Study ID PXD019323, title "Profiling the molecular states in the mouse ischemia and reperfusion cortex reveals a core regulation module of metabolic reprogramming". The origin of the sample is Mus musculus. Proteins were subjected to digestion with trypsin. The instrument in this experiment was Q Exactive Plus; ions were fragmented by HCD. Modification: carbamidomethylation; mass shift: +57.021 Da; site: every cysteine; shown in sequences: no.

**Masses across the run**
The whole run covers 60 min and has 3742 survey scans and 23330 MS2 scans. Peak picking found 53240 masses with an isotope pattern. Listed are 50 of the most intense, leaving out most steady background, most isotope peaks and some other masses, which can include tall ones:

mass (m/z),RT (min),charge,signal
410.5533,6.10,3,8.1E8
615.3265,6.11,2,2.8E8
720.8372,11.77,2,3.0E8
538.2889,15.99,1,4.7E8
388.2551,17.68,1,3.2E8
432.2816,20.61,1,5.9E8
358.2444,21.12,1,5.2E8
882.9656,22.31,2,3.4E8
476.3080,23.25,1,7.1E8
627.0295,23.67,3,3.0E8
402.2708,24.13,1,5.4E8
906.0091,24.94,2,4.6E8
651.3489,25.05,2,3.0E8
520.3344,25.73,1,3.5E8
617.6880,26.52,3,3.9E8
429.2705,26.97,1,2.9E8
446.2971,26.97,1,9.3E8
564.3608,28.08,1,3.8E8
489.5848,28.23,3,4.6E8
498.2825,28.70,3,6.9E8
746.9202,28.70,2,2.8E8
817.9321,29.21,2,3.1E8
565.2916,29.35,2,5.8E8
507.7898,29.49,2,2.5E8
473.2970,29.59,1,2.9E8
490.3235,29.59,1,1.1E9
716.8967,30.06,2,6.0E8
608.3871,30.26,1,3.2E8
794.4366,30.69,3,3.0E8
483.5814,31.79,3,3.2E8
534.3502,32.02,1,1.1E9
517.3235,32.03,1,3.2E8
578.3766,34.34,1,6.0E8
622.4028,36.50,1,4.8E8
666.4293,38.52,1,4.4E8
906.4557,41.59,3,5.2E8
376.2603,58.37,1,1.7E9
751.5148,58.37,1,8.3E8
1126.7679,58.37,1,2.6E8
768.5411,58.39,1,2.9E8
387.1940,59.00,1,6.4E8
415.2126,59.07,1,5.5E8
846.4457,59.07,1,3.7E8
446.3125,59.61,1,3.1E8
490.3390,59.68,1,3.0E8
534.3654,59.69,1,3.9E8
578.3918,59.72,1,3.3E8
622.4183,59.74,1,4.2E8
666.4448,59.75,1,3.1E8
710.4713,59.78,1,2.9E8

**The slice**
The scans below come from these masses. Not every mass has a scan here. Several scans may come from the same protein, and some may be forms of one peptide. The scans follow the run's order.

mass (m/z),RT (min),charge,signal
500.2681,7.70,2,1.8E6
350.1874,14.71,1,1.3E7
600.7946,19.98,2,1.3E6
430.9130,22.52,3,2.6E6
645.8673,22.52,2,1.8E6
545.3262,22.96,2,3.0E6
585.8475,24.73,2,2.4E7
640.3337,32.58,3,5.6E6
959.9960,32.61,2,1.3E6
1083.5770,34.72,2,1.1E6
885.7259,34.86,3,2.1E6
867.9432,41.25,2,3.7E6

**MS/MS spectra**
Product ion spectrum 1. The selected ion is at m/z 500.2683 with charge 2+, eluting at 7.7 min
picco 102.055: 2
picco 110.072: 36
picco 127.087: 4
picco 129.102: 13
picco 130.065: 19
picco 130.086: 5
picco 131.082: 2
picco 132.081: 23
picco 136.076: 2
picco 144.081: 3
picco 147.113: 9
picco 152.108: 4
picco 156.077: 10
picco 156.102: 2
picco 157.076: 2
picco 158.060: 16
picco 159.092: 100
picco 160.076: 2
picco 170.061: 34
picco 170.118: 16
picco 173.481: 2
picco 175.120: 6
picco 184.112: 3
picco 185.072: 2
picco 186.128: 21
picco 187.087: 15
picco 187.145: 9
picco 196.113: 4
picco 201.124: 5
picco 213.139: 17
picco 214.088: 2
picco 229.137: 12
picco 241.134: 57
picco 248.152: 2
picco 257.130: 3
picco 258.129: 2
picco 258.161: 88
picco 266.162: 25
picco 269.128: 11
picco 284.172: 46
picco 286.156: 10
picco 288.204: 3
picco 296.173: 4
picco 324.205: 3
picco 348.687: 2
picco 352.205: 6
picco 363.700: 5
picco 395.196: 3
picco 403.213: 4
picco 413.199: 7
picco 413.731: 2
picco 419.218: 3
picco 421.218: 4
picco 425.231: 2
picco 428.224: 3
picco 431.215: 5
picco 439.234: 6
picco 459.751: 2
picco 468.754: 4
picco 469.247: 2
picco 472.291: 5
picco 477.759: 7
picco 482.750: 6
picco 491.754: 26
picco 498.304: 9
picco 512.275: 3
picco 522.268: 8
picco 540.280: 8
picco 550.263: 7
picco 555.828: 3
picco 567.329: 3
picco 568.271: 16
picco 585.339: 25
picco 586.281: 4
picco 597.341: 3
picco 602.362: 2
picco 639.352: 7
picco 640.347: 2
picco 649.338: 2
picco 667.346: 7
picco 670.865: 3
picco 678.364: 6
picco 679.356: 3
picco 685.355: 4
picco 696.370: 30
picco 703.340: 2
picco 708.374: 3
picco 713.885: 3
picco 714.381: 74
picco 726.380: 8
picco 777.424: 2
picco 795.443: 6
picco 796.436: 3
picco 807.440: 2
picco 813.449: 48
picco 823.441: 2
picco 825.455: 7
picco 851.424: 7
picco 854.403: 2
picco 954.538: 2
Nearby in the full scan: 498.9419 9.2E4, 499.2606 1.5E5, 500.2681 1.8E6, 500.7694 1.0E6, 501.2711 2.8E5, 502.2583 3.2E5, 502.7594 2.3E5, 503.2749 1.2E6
ID: WVESK(hib)HK 90%
Annotation: 147.113 [y1] | 284.172 [y2] | 498.304 [y3] | 585.339 [y4] | 714.381 [y5] | 813.449 [y6] | 286.156 [b2] | 129.102 [y1-H2O] | 130.086 [y1-NH3] | 266.162 [y2-H2O] | 567.329 [y4-H2O] | 696.370 [y5-H2O] | 348.687 [y5-H2O²⁺] | 795.443 [y6-H2O] | 258.161 [a2] | 491.754 [p-NH3²⁺] | 421.218 [int. SK(hib)H-H2O] | 431.215 [int. ESK(hib)] | 439.234 [int. SK(hib)H] | 568.271 [int. ESK(hib)H] | 102.055 [imm(E)] | 110.072 [imm(H)] | 159.092 [imm(W)]

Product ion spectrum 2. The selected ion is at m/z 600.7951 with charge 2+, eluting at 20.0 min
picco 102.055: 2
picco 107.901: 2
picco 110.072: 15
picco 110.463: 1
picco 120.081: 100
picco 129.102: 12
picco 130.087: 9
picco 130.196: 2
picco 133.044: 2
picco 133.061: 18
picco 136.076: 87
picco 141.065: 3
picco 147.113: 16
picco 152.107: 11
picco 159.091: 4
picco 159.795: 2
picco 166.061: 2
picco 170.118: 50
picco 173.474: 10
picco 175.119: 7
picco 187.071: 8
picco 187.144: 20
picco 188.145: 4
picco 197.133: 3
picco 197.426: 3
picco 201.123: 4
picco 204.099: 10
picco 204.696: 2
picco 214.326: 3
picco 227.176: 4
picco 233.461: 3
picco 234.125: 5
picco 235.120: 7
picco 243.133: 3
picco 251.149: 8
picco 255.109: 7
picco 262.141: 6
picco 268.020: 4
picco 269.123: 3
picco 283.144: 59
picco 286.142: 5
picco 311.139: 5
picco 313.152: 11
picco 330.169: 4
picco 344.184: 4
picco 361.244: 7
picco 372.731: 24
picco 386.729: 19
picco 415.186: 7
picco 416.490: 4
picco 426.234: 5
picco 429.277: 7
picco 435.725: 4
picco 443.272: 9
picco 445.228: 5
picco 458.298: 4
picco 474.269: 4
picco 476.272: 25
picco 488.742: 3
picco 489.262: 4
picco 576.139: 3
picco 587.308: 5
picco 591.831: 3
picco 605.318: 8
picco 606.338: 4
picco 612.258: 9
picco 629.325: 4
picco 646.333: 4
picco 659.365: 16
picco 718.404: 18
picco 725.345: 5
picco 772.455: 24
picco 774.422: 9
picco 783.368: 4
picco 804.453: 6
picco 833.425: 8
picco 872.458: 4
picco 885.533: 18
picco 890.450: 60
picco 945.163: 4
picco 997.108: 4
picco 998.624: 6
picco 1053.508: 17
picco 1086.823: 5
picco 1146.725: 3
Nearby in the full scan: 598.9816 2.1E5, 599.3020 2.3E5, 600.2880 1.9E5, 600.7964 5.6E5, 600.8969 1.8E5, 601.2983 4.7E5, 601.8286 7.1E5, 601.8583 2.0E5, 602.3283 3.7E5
ID: FYGDLEK(hib)DK 90%
Annotation: 147.113 [y1] | 262.141 [y2] | 476.272 [y3] | 605.318 [y4] | 718.404 [y5] | 833.425 [y6] | 890.450 [y7] | 1053.508 [y8] | 311.139 [b2] | 129.102 [y1-H2O] | 130.087 [y1-NH3] | 587.308 [y4-H2O] | 283.144 [a2] | 243.133 [int. LE] | 286.142 [int. GDL] | 330.169 [int. K(hib)D] | 344.184 [int. EK(hib)] | 415.186 [int. GDLE] | 102.055 [imm(E)] | 120.081 [imm(F)] | 136.076 [imm(Y)]

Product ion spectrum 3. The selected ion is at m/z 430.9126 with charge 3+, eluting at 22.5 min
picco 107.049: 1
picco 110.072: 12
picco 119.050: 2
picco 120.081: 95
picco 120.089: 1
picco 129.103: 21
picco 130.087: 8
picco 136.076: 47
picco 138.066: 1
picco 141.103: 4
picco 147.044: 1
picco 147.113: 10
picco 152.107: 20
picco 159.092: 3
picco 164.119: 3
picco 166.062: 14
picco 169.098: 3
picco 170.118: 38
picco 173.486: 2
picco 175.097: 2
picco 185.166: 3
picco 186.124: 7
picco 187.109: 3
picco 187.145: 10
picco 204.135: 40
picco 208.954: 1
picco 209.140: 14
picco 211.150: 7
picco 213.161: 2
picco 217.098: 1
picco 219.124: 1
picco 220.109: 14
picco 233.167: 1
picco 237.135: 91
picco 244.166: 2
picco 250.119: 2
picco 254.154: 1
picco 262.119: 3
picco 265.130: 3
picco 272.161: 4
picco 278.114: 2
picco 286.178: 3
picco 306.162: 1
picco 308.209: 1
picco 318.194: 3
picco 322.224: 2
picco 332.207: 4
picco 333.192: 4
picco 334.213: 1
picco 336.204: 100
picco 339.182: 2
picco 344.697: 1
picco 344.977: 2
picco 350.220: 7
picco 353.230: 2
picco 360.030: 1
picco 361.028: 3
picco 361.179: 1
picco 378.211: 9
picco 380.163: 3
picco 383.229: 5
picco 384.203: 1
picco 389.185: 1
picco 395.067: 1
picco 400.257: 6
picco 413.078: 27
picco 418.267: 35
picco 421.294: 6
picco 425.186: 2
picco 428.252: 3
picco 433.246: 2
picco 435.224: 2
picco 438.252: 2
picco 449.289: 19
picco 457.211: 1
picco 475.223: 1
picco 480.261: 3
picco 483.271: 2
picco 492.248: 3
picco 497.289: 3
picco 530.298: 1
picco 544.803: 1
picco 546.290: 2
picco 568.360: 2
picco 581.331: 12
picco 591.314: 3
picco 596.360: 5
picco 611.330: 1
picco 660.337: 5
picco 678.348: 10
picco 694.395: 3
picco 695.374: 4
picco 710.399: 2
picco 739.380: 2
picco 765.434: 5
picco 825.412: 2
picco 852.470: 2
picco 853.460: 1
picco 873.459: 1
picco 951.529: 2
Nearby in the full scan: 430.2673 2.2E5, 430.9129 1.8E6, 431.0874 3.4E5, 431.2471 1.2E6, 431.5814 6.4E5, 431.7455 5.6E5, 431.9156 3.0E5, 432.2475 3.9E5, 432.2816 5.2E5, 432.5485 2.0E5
ID: VHVIFNYK(hib)GK 90%
Annotation: 147.113 [y1] | 204.135 [y2] | 418.267 [y3] | 581.331 [y4] | 695.374 [y5] | 237.135 [b2] | 336.204 [b3] | 449.289 [b4] | 596.360 [b5] | 710.399 [b6] | 873.459 [b7] | 129.103 [y1-H2O] | 130.087 [y1-NH3] | 186.124 [y2-H2O] | 187.109 [y2-NH3] | 400.257 [y3-H2O] | 678.348 [y5-NH3] | 825.412 [y6-NH3] | 219.124 [b2-H2O] | 318.194 [b3-H2O] | 209.140 [a2] | 308.209 [a3] | 421.294 [a4] | 568.360 [a5] | 185.166 [int. VI-CO] | 213.161 [int. VI] | 244.166 [int. K(hib)G-CO] | 250.119 [int. NY-CO] | 262.119 [int. FN] | 272.161 [int. K(hib)G] | 278.114 [int. NY] | 350.220 [int. HVI] | 425.186 [int. FNY] | 435.224 [int. YK(hib)G] | 492.248 [int. NYK(hib)] | 497.289 [int. HVIF] | 110.072 [imm(H)] | 120.081 [imm(F)] | 136.076 [imm(Y)]

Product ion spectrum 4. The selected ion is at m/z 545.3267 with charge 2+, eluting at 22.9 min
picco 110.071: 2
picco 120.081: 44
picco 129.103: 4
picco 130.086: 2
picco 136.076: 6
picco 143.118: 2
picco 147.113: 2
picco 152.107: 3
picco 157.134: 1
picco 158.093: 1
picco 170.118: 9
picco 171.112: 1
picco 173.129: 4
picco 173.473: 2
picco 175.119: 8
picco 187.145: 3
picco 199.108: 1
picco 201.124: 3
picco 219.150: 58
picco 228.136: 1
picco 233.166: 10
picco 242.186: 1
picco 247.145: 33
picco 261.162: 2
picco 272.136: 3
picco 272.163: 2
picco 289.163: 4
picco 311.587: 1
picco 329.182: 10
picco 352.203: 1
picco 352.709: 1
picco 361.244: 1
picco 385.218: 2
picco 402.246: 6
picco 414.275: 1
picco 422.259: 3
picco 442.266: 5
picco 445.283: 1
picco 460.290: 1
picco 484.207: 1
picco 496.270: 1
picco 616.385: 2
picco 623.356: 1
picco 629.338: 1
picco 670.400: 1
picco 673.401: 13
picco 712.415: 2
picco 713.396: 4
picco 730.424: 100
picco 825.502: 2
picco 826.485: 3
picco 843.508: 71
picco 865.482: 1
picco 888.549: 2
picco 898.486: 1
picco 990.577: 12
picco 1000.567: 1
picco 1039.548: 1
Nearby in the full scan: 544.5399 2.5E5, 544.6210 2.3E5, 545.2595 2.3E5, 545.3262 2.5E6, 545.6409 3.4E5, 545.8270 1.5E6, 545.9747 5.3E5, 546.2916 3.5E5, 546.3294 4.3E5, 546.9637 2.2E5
ID: VFIGGK(hib)INR 90%
Annotation: 175.119 [y1] | 289.163 [y2] | 402.246 [y3] | 616.385 [y4] | 673.401 [y5] | 730.424 [y6] | 843.508 [y7] | 422.259 [y7²⁺] | 990.577 [y8] | 247.145 [b2] | 158.093 [y1-NH3] | 272.136 [y2-NH3] | 385.218 [y3-NH3] | 713.396 [y6-NH3] | 826.485 [y7-NH3] | 670.400 [b6-H2O] | 219.150 [a2] | 143.118 [int. IG-CO] | 171.112 [int. IG] | 228.136 [int. IN] | 233.166 [int. FI-CO] | 261.162 [int. FI] | 272.163 [int. GK(hib)] | 329.182 [int. GGK(hib)] | 442.266 [int. K(hib)IN] | 120.081 [imm(F)]

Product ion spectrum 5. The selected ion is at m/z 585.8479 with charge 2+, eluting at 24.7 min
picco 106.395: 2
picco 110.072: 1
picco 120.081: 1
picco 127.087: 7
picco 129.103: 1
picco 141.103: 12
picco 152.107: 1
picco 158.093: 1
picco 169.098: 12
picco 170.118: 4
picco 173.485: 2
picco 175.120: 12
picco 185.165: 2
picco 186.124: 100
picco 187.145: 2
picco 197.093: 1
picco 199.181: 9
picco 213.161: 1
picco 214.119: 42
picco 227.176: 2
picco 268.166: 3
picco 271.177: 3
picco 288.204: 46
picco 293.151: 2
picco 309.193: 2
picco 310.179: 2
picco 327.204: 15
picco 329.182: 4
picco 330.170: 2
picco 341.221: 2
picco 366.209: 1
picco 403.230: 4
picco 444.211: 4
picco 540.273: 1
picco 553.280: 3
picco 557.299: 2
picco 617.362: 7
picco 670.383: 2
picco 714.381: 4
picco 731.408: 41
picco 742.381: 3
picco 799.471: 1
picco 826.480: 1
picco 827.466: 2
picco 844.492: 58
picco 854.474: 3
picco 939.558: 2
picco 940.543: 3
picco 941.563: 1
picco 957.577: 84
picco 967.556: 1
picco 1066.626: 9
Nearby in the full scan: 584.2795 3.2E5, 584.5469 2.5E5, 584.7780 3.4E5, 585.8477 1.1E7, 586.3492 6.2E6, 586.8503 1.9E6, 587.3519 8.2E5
ID: NVLINK(hib)DIR 90%
Annotation: 175.120 [y1] | 288.204 [y2] | 403.230 [y3] | 617.362 [y4] | 731.408 [y5] | 366.209 [y5²⁺] | 844.492 [y6] | 957.577 [y7] | 214.119 [b2] | 327.204 [b3] | 158.093 [y1-NH3] | 271.177 [y2-NH3] | 714.381 [y5-NH3] | 826.480 [y6-H2O] | 827.466 [y6-NH3] | 939.558 [y7-H2O] | 940.543 [y7-NH3] | 197.093 [b2-NH3] | 309.193 [b3-H2O] | 310.179 [b3-NH3] | 186.124 [a2] | 185.165 [int. VL-CO] | 199.181 [int. LI-CO] | 213.161 [int. VL] | 227.176 [int. LI] | 329.182 [int. NK(hib)] | 330.170 [int. K(hib)D] | 341.221 [int. LIN] | 444.211 [int. NK(hib)D] | 557.299 [int. INK(hib)D]

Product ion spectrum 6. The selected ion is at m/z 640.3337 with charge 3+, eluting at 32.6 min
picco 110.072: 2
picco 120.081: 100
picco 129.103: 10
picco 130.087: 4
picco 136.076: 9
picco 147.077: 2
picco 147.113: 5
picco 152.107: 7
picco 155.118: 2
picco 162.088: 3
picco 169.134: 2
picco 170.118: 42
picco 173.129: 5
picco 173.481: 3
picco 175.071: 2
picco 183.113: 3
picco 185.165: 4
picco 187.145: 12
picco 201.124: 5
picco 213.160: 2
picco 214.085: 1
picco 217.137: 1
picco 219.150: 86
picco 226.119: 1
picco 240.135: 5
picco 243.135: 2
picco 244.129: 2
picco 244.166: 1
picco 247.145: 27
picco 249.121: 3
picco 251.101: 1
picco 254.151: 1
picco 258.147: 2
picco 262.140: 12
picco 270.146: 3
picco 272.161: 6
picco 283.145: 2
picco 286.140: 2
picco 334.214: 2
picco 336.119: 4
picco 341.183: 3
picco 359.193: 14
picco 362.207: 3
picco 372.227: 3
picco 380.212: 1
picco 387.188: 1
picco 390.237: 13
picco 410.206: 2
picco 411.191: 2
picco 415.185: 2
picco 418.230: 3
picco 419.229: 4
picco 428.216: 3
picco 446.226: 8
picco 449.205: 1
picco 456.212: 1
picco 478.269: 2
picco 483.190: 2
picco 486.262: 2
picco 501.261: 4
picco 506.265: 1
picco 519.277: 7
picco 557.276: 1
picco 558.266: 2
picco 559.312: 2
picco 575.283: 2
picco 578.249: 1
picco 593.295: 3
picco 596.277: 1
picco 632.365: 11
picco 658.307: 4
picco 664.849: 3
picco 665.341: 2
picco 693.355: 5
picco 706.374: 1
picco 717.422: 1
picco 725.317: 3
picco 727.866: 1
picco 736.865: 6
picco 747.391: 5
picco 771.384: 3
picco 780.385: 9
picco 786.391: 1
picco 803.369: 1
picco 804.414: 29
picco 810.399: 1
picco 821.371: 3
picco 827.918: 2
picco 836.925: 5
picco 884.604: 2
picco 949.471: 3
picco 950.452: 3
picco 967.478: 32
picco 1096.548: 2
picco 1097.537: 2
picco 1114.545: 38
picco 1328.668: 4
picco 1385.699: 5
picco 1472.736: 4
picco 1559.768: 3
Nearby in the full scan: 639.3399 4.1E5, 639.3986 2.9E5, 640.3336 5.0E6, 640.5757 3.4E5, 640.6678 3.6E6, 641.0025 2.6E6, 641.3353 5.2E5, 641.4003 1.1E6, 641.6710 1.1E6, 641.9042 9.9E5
ID: FVLSSGK(hib)FYGDLEKDK 90%
Annotation: 147.113 [y1] | 262.140 [y2] | 390.237 [y3] | 519.277 [y4] | 632.365 [y5] | 747.391 [y6] | 804.414 [y7] | 967.478 [y8] | 1114.545 [y9] | 1328.668 [y10] | 664.849 [y10²⁺] | 1385.699 [y11] | 693.355 [y11²⁺] | 1472.736 [y12] | 736.865 [y12²⁺] | 1559.768 [y13] | 780.385 [y13²⁺] | 836.925 [y14²⁺] | 247.145 [b2] | 129.103 [y1-H2O] | 130.087 [y1-NH3] | 244.129 [y2-H2O] | 372.227 [y3-H2O] | 501.261 [y4-H2O] | 786.391 [y7-H2O] | 949.471 [y8-H2O] | 950.452 [y8-NH3] | 1096.548 [y9-H2O] | 727.866 [y12-H2O²⁺] | 771.384 [y13-H2O²⁺] | 827.918 [y14-H2O²⁺] | 219.150 [a2] | 147.077 [int. SS-CO] | 173.129 [int. LS-CO] | 175.071 [int. SS] | 183.113 [int. LS-H2O] | 185.165 [int. VL-CO] | 201.124 [int. LS] | 213.160 [int. VL] | 240.135 [int. EK-H2O] | 243.135 [int. LE] | 244.166 [int. GK(hib)-CO] | 258.147 [int. EK] | 272.161 [int. GK(hib)] | 286.140 [int. GDL] | 334.214 [int. K(hib)F-CO] | 336.119 [int. YGD] | 341.183 [int. SGK(hib)-H2O] | 359.193 [int. SGK(hib)] | 362.207 [int. K(hib)F] | 415.185 [int. GDLE] | 419.229 [int. GK(hib)F] | 446.226 [int. SSGK(hib)] | 449.205 [int. YGDL] | 483.190 [int. FYGD] | 506.265 [int. SGK(hib)F] | 120.081 [imm(F)] | 136.076 [imm(Y)]

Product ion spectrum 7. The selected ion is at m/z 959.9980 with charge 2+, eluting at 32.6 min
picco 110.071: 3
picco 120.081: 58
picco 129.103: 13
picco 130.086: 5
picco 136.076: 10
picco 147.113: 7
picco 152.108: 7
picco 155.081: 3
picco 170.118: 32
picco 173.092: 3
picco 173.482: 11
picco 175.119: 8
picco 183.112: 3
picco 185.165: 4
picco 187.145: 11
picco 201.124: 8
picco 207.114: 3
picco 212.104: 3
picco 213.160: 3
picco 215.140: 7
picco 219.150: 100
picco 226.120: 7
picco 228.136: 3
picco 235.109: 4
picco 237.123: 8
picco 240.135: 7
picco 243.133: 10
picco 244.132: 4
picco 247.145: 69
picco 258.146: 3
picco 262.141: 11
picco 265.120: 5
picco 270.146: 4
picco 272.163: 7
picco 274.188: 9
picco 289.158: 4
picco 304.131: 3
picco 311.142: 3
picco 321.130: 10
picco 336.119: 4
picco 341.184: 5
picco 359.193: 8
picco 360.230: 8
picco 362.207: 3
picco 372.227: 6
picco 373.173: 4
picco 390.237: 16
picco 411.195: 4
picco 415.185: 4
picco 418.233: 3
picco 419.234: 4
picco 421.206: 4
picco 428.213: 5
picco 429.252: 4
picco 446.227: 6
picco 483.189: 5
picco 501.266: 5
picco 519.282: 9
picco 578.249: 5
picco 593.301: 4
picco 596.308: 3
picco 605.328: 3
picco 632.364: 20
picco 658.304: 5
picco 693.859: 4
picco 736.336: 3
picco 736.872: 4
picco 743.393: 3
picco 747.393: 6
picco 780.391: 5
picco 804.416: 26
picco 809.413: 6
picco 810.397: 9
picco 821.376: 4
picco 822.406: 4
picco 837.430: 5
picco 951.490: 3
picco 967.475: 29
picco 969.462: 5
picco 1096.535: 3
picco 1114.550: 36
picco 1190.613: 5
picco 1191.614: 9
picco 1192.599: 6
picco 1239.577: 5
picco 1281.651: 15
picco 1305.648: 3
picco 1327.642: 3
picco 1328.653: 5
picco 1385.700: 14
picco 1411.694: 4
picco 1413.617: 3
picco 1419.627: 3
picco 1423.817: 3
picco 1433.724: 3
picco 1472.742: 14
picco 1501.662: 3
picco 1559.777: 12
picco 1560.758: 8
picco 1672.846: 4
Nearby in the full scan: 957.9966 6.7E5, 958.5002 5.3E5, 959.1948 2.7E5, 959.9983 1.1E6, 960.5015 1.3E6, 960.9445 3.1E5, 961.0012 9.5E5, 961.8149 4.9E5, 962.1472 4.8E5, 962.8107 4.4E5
Same neutral mass as scan 6, at another charge and at about the same time. Shared peaks include scan 6's y7, y8, y9, y11, y12, y12²⁺, y13 and y13²⁺.
ID: FVLSSGK(hib)FYGDLEKDK 90%
Annotation: 147.113 [y1] | 262.141 [y2] | 390.237 [y3] | 519.282 [y4] | 632.364 [y5] | 747.393 [y6] | 804.416 [y7] | 967.475 [y8] | 1114.550 [y9] | 1385.700 [y11] | 1472.742 [y12] | 736.872 [y12²⁺] | 1559.777 [y13] | 780.391 [y13²⁺] | 1672.846 [y14] | 247.145 [b2] | 360.230 [b3] | 129.103 [y1-H2O] | 130.086 [y1-NH3] | 244.132 [y2-H2O] | 372.227 [y3-H2O] | 501.266 [y4-H2O] | 1096.535 [y9-H2O] | 429.252 [b4-H2O] | 219.150 [a2] | 951.490 [p-NH3²⁺] | 183.112 [int. LS-H2O] | 185.165 [int. VL-CO] | 201.124 [int. LS] | 213.160 [int. VL] | 215.140 [int. LE-CO] | 240.135 [int. EK-H2O] | 243.133 [int. LE] | 258.146 [int. EK] | 272.163 [int. GK(hib)] | 311.142 [int. FY] | 336.119 [int. YGD] | 341.184 [int. SGK(hib)-H2O] | 359.193 [int. SGK(hib)] | 362.207 [int. K(hib)F] | 373.173 [int. EKD] | 415.185 [int. GDLE] | 419.234 [int. GK(hib)F] | 446.227 [int. SSGK(hib)] | 483.189 [int. FYGD] | 120.081 [imm(F)] | 136.076 [imm(Y)]

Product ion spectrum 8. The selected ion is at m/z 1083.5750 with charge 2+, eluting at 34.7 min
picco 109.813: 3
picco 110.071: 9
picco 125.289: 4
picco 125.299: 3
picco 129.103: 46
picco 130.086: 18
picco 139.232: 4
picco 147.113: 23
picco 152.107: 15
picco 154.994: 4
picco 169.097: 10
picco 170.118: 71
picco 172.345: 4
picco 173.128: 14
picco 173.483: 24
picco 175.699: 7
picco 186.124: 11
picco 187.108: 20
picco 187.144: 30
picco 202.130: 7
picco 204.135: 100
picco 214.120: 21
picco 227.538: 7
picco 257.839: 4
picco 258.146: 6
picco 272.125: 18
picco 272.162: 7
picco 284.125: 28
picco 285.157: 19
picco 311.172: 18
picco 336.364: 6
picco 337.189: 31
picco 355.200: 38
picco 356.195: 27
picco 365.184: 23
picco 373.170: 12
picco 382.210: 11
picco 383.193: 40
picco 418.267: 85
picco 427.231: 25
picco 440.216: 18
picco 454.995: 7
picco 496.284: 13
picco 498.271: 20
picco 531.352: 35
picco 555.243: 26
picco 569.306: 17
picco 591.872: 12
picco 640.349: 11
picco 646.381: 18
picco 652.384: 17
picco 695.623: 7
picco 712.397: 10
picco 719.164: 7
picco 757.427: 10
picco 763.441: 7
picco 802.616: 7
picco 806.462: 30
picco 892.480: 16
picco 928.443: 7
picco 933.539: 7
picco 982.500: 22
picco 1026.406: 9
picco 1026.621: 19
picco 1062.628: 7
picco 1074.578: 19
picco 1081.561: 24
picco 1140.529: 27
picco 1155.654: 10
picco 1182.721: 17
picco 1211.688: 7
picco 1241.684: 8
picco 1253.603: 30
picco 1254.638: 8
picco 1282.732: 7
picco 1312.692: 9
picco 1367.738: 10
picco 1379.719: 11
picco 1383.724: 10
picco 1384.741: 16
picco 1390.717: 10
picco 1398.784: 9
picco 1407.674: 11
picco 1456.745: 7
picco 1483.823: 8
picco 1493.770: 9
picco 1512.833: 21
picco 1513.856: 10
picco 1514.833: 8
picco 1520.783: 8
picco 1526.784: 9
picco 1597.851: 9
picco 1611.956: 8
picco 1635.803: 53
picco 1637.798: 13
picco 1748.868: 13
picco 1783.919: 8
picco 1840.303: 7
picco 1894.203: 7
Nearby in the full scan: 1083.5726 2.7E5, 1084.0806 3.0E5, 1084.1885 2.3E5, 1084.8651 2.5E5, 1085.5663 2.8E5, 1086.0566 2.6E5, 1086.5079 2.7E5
ID: AAAAAAAAAAAAAAAGAAGK(ac)ETPAAGK picked at isotope +1 70%
Annotation: 147.113 [y1] | 204.135 [y2] | 1312.692 [y15] | 1383.724 [y16] | 214.120 [b3] | 285.157 [b4] | 356.195 [b5] | 427.231 [b6] | 498.271 [b7] | 569.306 [b8] | 640.349 [b9] | 129.103 [y1-H2O] | 130.086 [y1-NH3] | 187.108 [y2-NH3] | 258.146 [y3-NH3] | 1081.561 [y12-H2O] | 186.124 [a3]

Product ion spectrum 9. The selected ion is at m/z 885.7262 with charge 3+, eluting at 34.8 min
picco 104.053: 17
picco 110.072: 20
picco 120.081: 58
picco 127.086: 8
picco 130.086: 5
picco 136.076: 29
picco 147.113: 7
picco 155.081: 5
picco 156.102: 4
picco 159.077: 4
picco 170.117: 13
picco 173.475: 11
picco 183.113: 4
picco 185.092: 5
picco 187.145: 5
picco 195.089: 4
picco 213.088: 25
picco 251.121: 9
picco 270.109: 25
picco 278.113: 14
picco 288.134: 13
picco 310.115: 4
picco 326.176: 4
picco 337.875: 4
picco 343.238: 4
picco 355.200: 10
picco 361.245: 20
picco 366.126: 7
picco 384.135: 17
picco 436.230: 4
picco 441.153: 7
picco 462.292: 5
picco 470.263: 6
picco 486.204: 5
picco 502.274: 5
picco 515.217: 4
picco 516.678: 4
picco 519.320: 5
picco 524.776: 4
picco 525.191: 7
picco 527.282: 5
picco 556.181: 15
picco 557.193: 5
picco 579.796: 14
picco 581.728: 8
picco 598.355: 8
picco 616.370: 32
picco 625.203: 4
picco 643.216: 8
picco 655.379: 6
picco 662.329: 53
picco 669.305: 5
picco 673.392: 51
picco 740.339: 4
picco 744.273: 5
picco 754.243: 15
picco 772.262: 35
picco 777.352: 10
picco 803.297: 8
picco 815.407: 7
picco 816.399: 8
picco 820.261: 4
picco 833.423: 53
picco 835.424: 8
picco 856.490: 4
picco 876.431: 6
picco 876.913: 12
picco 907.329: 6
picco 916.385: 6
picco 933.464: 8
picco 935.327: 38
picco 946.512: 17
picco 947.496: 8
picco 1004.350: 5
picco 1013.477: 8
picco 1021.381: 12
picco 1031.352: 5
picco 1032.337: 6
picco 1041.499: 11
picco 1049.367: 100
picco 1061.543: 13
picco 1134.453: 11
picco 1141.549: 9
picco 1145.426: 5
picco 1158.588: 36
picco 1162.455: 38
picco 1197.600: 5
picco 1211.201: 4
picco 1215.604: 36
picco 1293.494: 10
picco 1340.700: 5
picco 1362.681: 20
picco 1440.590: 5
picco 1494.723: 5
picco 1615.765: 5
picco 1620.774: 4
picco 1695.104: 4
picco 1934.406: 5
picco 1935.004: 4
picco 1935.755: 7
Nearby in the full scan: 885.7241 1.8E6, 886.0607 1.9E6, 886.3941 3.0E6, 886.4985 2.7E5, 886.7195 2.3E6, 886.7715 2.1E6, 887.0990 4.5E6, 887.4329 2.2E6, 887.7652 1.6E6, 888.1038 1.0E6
ID: DMHGDSEYNIMFGPDICGPGTK(hib)K 90%
Annotation: 147.113 [y1] | 361.245 [y2] | 462.292 [y3] | 519.320 [y4] | 616.370 [y5] | 673.392 [y6] | 833.423 [y7] | 946.512 [y8] | 1061.543 [y9] | 1158.588 [y10] | 579.796 [y10²⁺] | 1215.604 [y11] | 1362.681 [y12] | 384.135 [b3] | 441.153 [b4] | 556.181 [b5] | 643.216 [b6] | 772.262 [b7] | 935.327 [b8] | 1049.367 [b9] | 525.191 [b9²⁺] | 1162.455 [b10] | 581.728 [b10²⁺] | 1293.494 [b11] | 130.086 [y1-NH3] | 343.238 [y2-H2O] | 598.355 [y5-H2O] | 655.379 [y6-H2O] | 815.407 [y7-H2O] | 816.399 [y7-NH3] | 1141.549 [y10-NH3] | 1197.600 [y11-H2O] | 933.464 [y16-H2O²⁺] | 1041.499 [y18-H2O²⁺] | 366.126 [b3-H2O] | 625.203 [b6-H2O] | 754.243 [b7-H2O] | 1031.352 [b9-H2O] | 1032.337 [b9-NH3] | 516.678 [b9-NH3²⁺] | 1145.426 [b10-NH3] | 907.329 [a8] | 1134.453 [a10] | 127.086 [int. GP-CO] | 155.081 [int. GP] | 159.077 [int. GT] | 185.092 [int. PD-CO] | 195.089 [int. HG] | 213.088 [int. PD] | 270.109 [int. GPD] | 278.113 [int. YN] | 310.115 [int. HGD] | 470.263 [int. PGTK(hib)] | 486.204 [int. PDIC] | 104.053 [imm(M)] | 110.072 [imm(H)] | 120.081 [imm(F)] | 136.076 [imm(Y)]

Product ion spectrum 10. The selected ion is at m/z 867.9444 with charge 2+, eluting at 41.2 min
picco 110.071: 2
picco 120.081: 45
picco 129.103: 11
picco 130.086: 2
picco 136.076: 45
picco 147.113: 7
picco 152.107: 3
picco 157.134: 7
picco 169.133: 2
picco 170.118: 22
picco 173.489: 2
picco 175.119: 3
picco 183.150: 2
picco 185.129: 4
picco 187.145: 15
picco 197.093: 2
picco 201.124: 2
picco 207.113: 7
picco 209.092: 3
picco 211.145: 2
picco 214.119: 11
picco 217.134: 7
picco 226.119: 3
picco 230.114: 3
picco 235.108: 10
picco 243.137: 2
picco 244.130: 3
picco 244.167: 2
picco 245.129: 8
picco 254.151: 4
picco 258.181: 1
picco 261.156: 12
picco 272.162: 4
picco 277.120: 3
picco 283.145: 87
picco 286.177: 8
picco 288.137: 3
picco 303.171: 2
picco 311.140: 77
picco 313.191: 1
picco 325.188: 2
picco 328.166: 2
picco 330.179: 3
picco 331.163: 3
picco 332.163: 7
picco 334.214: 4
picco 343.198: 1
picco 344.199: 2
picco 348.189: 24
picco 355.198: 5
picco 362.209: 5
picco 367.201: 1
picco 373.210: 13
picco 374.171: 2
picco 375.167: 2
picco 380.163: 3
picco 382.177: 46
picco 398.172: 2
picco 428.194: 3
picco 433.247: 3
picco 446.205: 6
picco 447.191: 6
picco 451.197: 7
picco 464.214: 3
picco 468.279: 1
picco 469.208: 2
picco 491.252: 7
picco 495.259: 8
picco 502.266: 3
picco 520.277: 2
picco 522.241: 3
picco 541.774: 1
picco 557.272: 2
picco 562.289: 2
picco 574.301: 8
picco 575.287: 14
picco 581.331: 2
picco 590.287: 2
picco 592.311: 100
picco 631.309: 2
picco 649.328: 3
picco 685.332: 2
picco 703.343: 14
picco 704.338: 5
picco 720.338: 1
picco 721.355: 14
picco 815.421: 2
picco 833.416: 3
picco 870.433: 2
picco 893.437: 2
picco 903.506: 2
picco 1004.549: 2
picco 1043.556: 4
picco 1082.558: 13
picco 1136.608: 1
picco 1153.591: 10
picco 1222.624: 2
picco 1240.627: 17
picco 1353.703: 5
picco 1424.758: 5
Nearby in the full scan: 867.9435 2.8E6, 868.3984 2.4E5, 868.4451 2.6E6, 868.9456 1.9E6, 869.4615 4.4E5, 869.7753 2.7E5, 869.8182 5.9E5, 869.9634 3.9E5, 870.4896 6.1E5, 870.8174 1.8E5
ID: FYALSAK(hib)FEPFSNK 90%
Annotation: 147.113 [y1] | 261.156 [y2] | 348.189 [y3] | 592.311 [y5] | 721.355 [y6] | 1082.558 [y8] | 1153.591 [y9] | 1353.703 [y11] | 1424.758 [y12] | 311.140 [b2] | 382.177 [b3] | 495.259 [b4] | 1240.627 [b10] | 129.103 [y1-H2O] | 130.086 [y1-NH3] | 244.130 [y2-NH3] | 330.179 [y3-H2O] | 331.163 [y3-NH3] | 574.301 [y5-H2O] | 575.287 [y5-NH3] | 703.343 [y6-H2O] | 1222.624 [b10-H2O] | 283.145 [a2] | 157.134 [int. AL-CO] | 185.129 [int. AL] | 201.124 [int. LS] | 207.113 [int. YA-CO] | 217.134 [int. PF-CO] | 235.108 [int. YA] | 245.129 [int. PF] | 254.151 [int. ALS-H2O] | 258.181 [int. AK(hib)-CO] | 272.162 [int. ALS] | 277.120 [int. FE] | 286.177 [int. AK(hib)] | 332.163 [int. PFS] | 334.214 [int. K(hib)F-CO] | 343.198 [int. ALSA] | 355.198 [int. SAK(hib)-H2O] | 362.209 [int. K(hib)F] | 373.210 [int. SAK(hib)] | 374.171 [int. FEP] | 433.247 [int. AK(hib)F] | 446.205 [int. PFSN] | 491.252 [int. K(hib)FE] | 520.277 [int. SAK(hib)F] | 562.289 [int. AK(hib)FE] | 120.081 [imm(F)] | 136.076 [imm(Y)]

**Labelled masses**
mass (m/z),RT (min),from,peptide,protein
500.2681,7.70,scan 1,WVESK(hib)HK,Calr
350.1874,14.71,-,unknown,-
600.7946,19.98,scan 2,FYGDLEK(hib)DK,Calr
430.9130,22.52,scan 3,VHVIFNYK(hib)GK,Calr
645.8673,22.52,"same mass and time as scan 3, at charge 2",VHVIFNYK(hib)GK,Calr
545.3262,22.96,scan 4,VFIGGK(hib)INR,Slc12a2
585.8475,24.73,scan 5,NVLINK(hib)DIR,Calr
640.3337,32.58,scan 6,FVLSSGK(hib)FYGDLEKDK,Calr
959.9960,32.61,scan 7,FVLSSGK(hib)FYGDLEKDK,Calr
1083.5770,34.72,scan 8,AAAAAAAAAAAAAAAGAAGK(ac)ETPAAGK picked at isotope +1 (uncertain),"Slc12a2, if the peptide is right"
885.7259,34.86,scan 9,DMHGDSEYNIMFGPDICGPGTK(hib)K,Calr
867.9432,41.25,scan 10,FYALSAK(hib)FEPFSNK,Calr

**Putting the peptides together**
- Scans 1, 2, 3, 5, 6, 7, 9 and 10: 7 peptides of Calreticulin (Calr, P14211). These scans cover residues 37-43, 49-64, 74-87 and 121-162 of its 416 residues.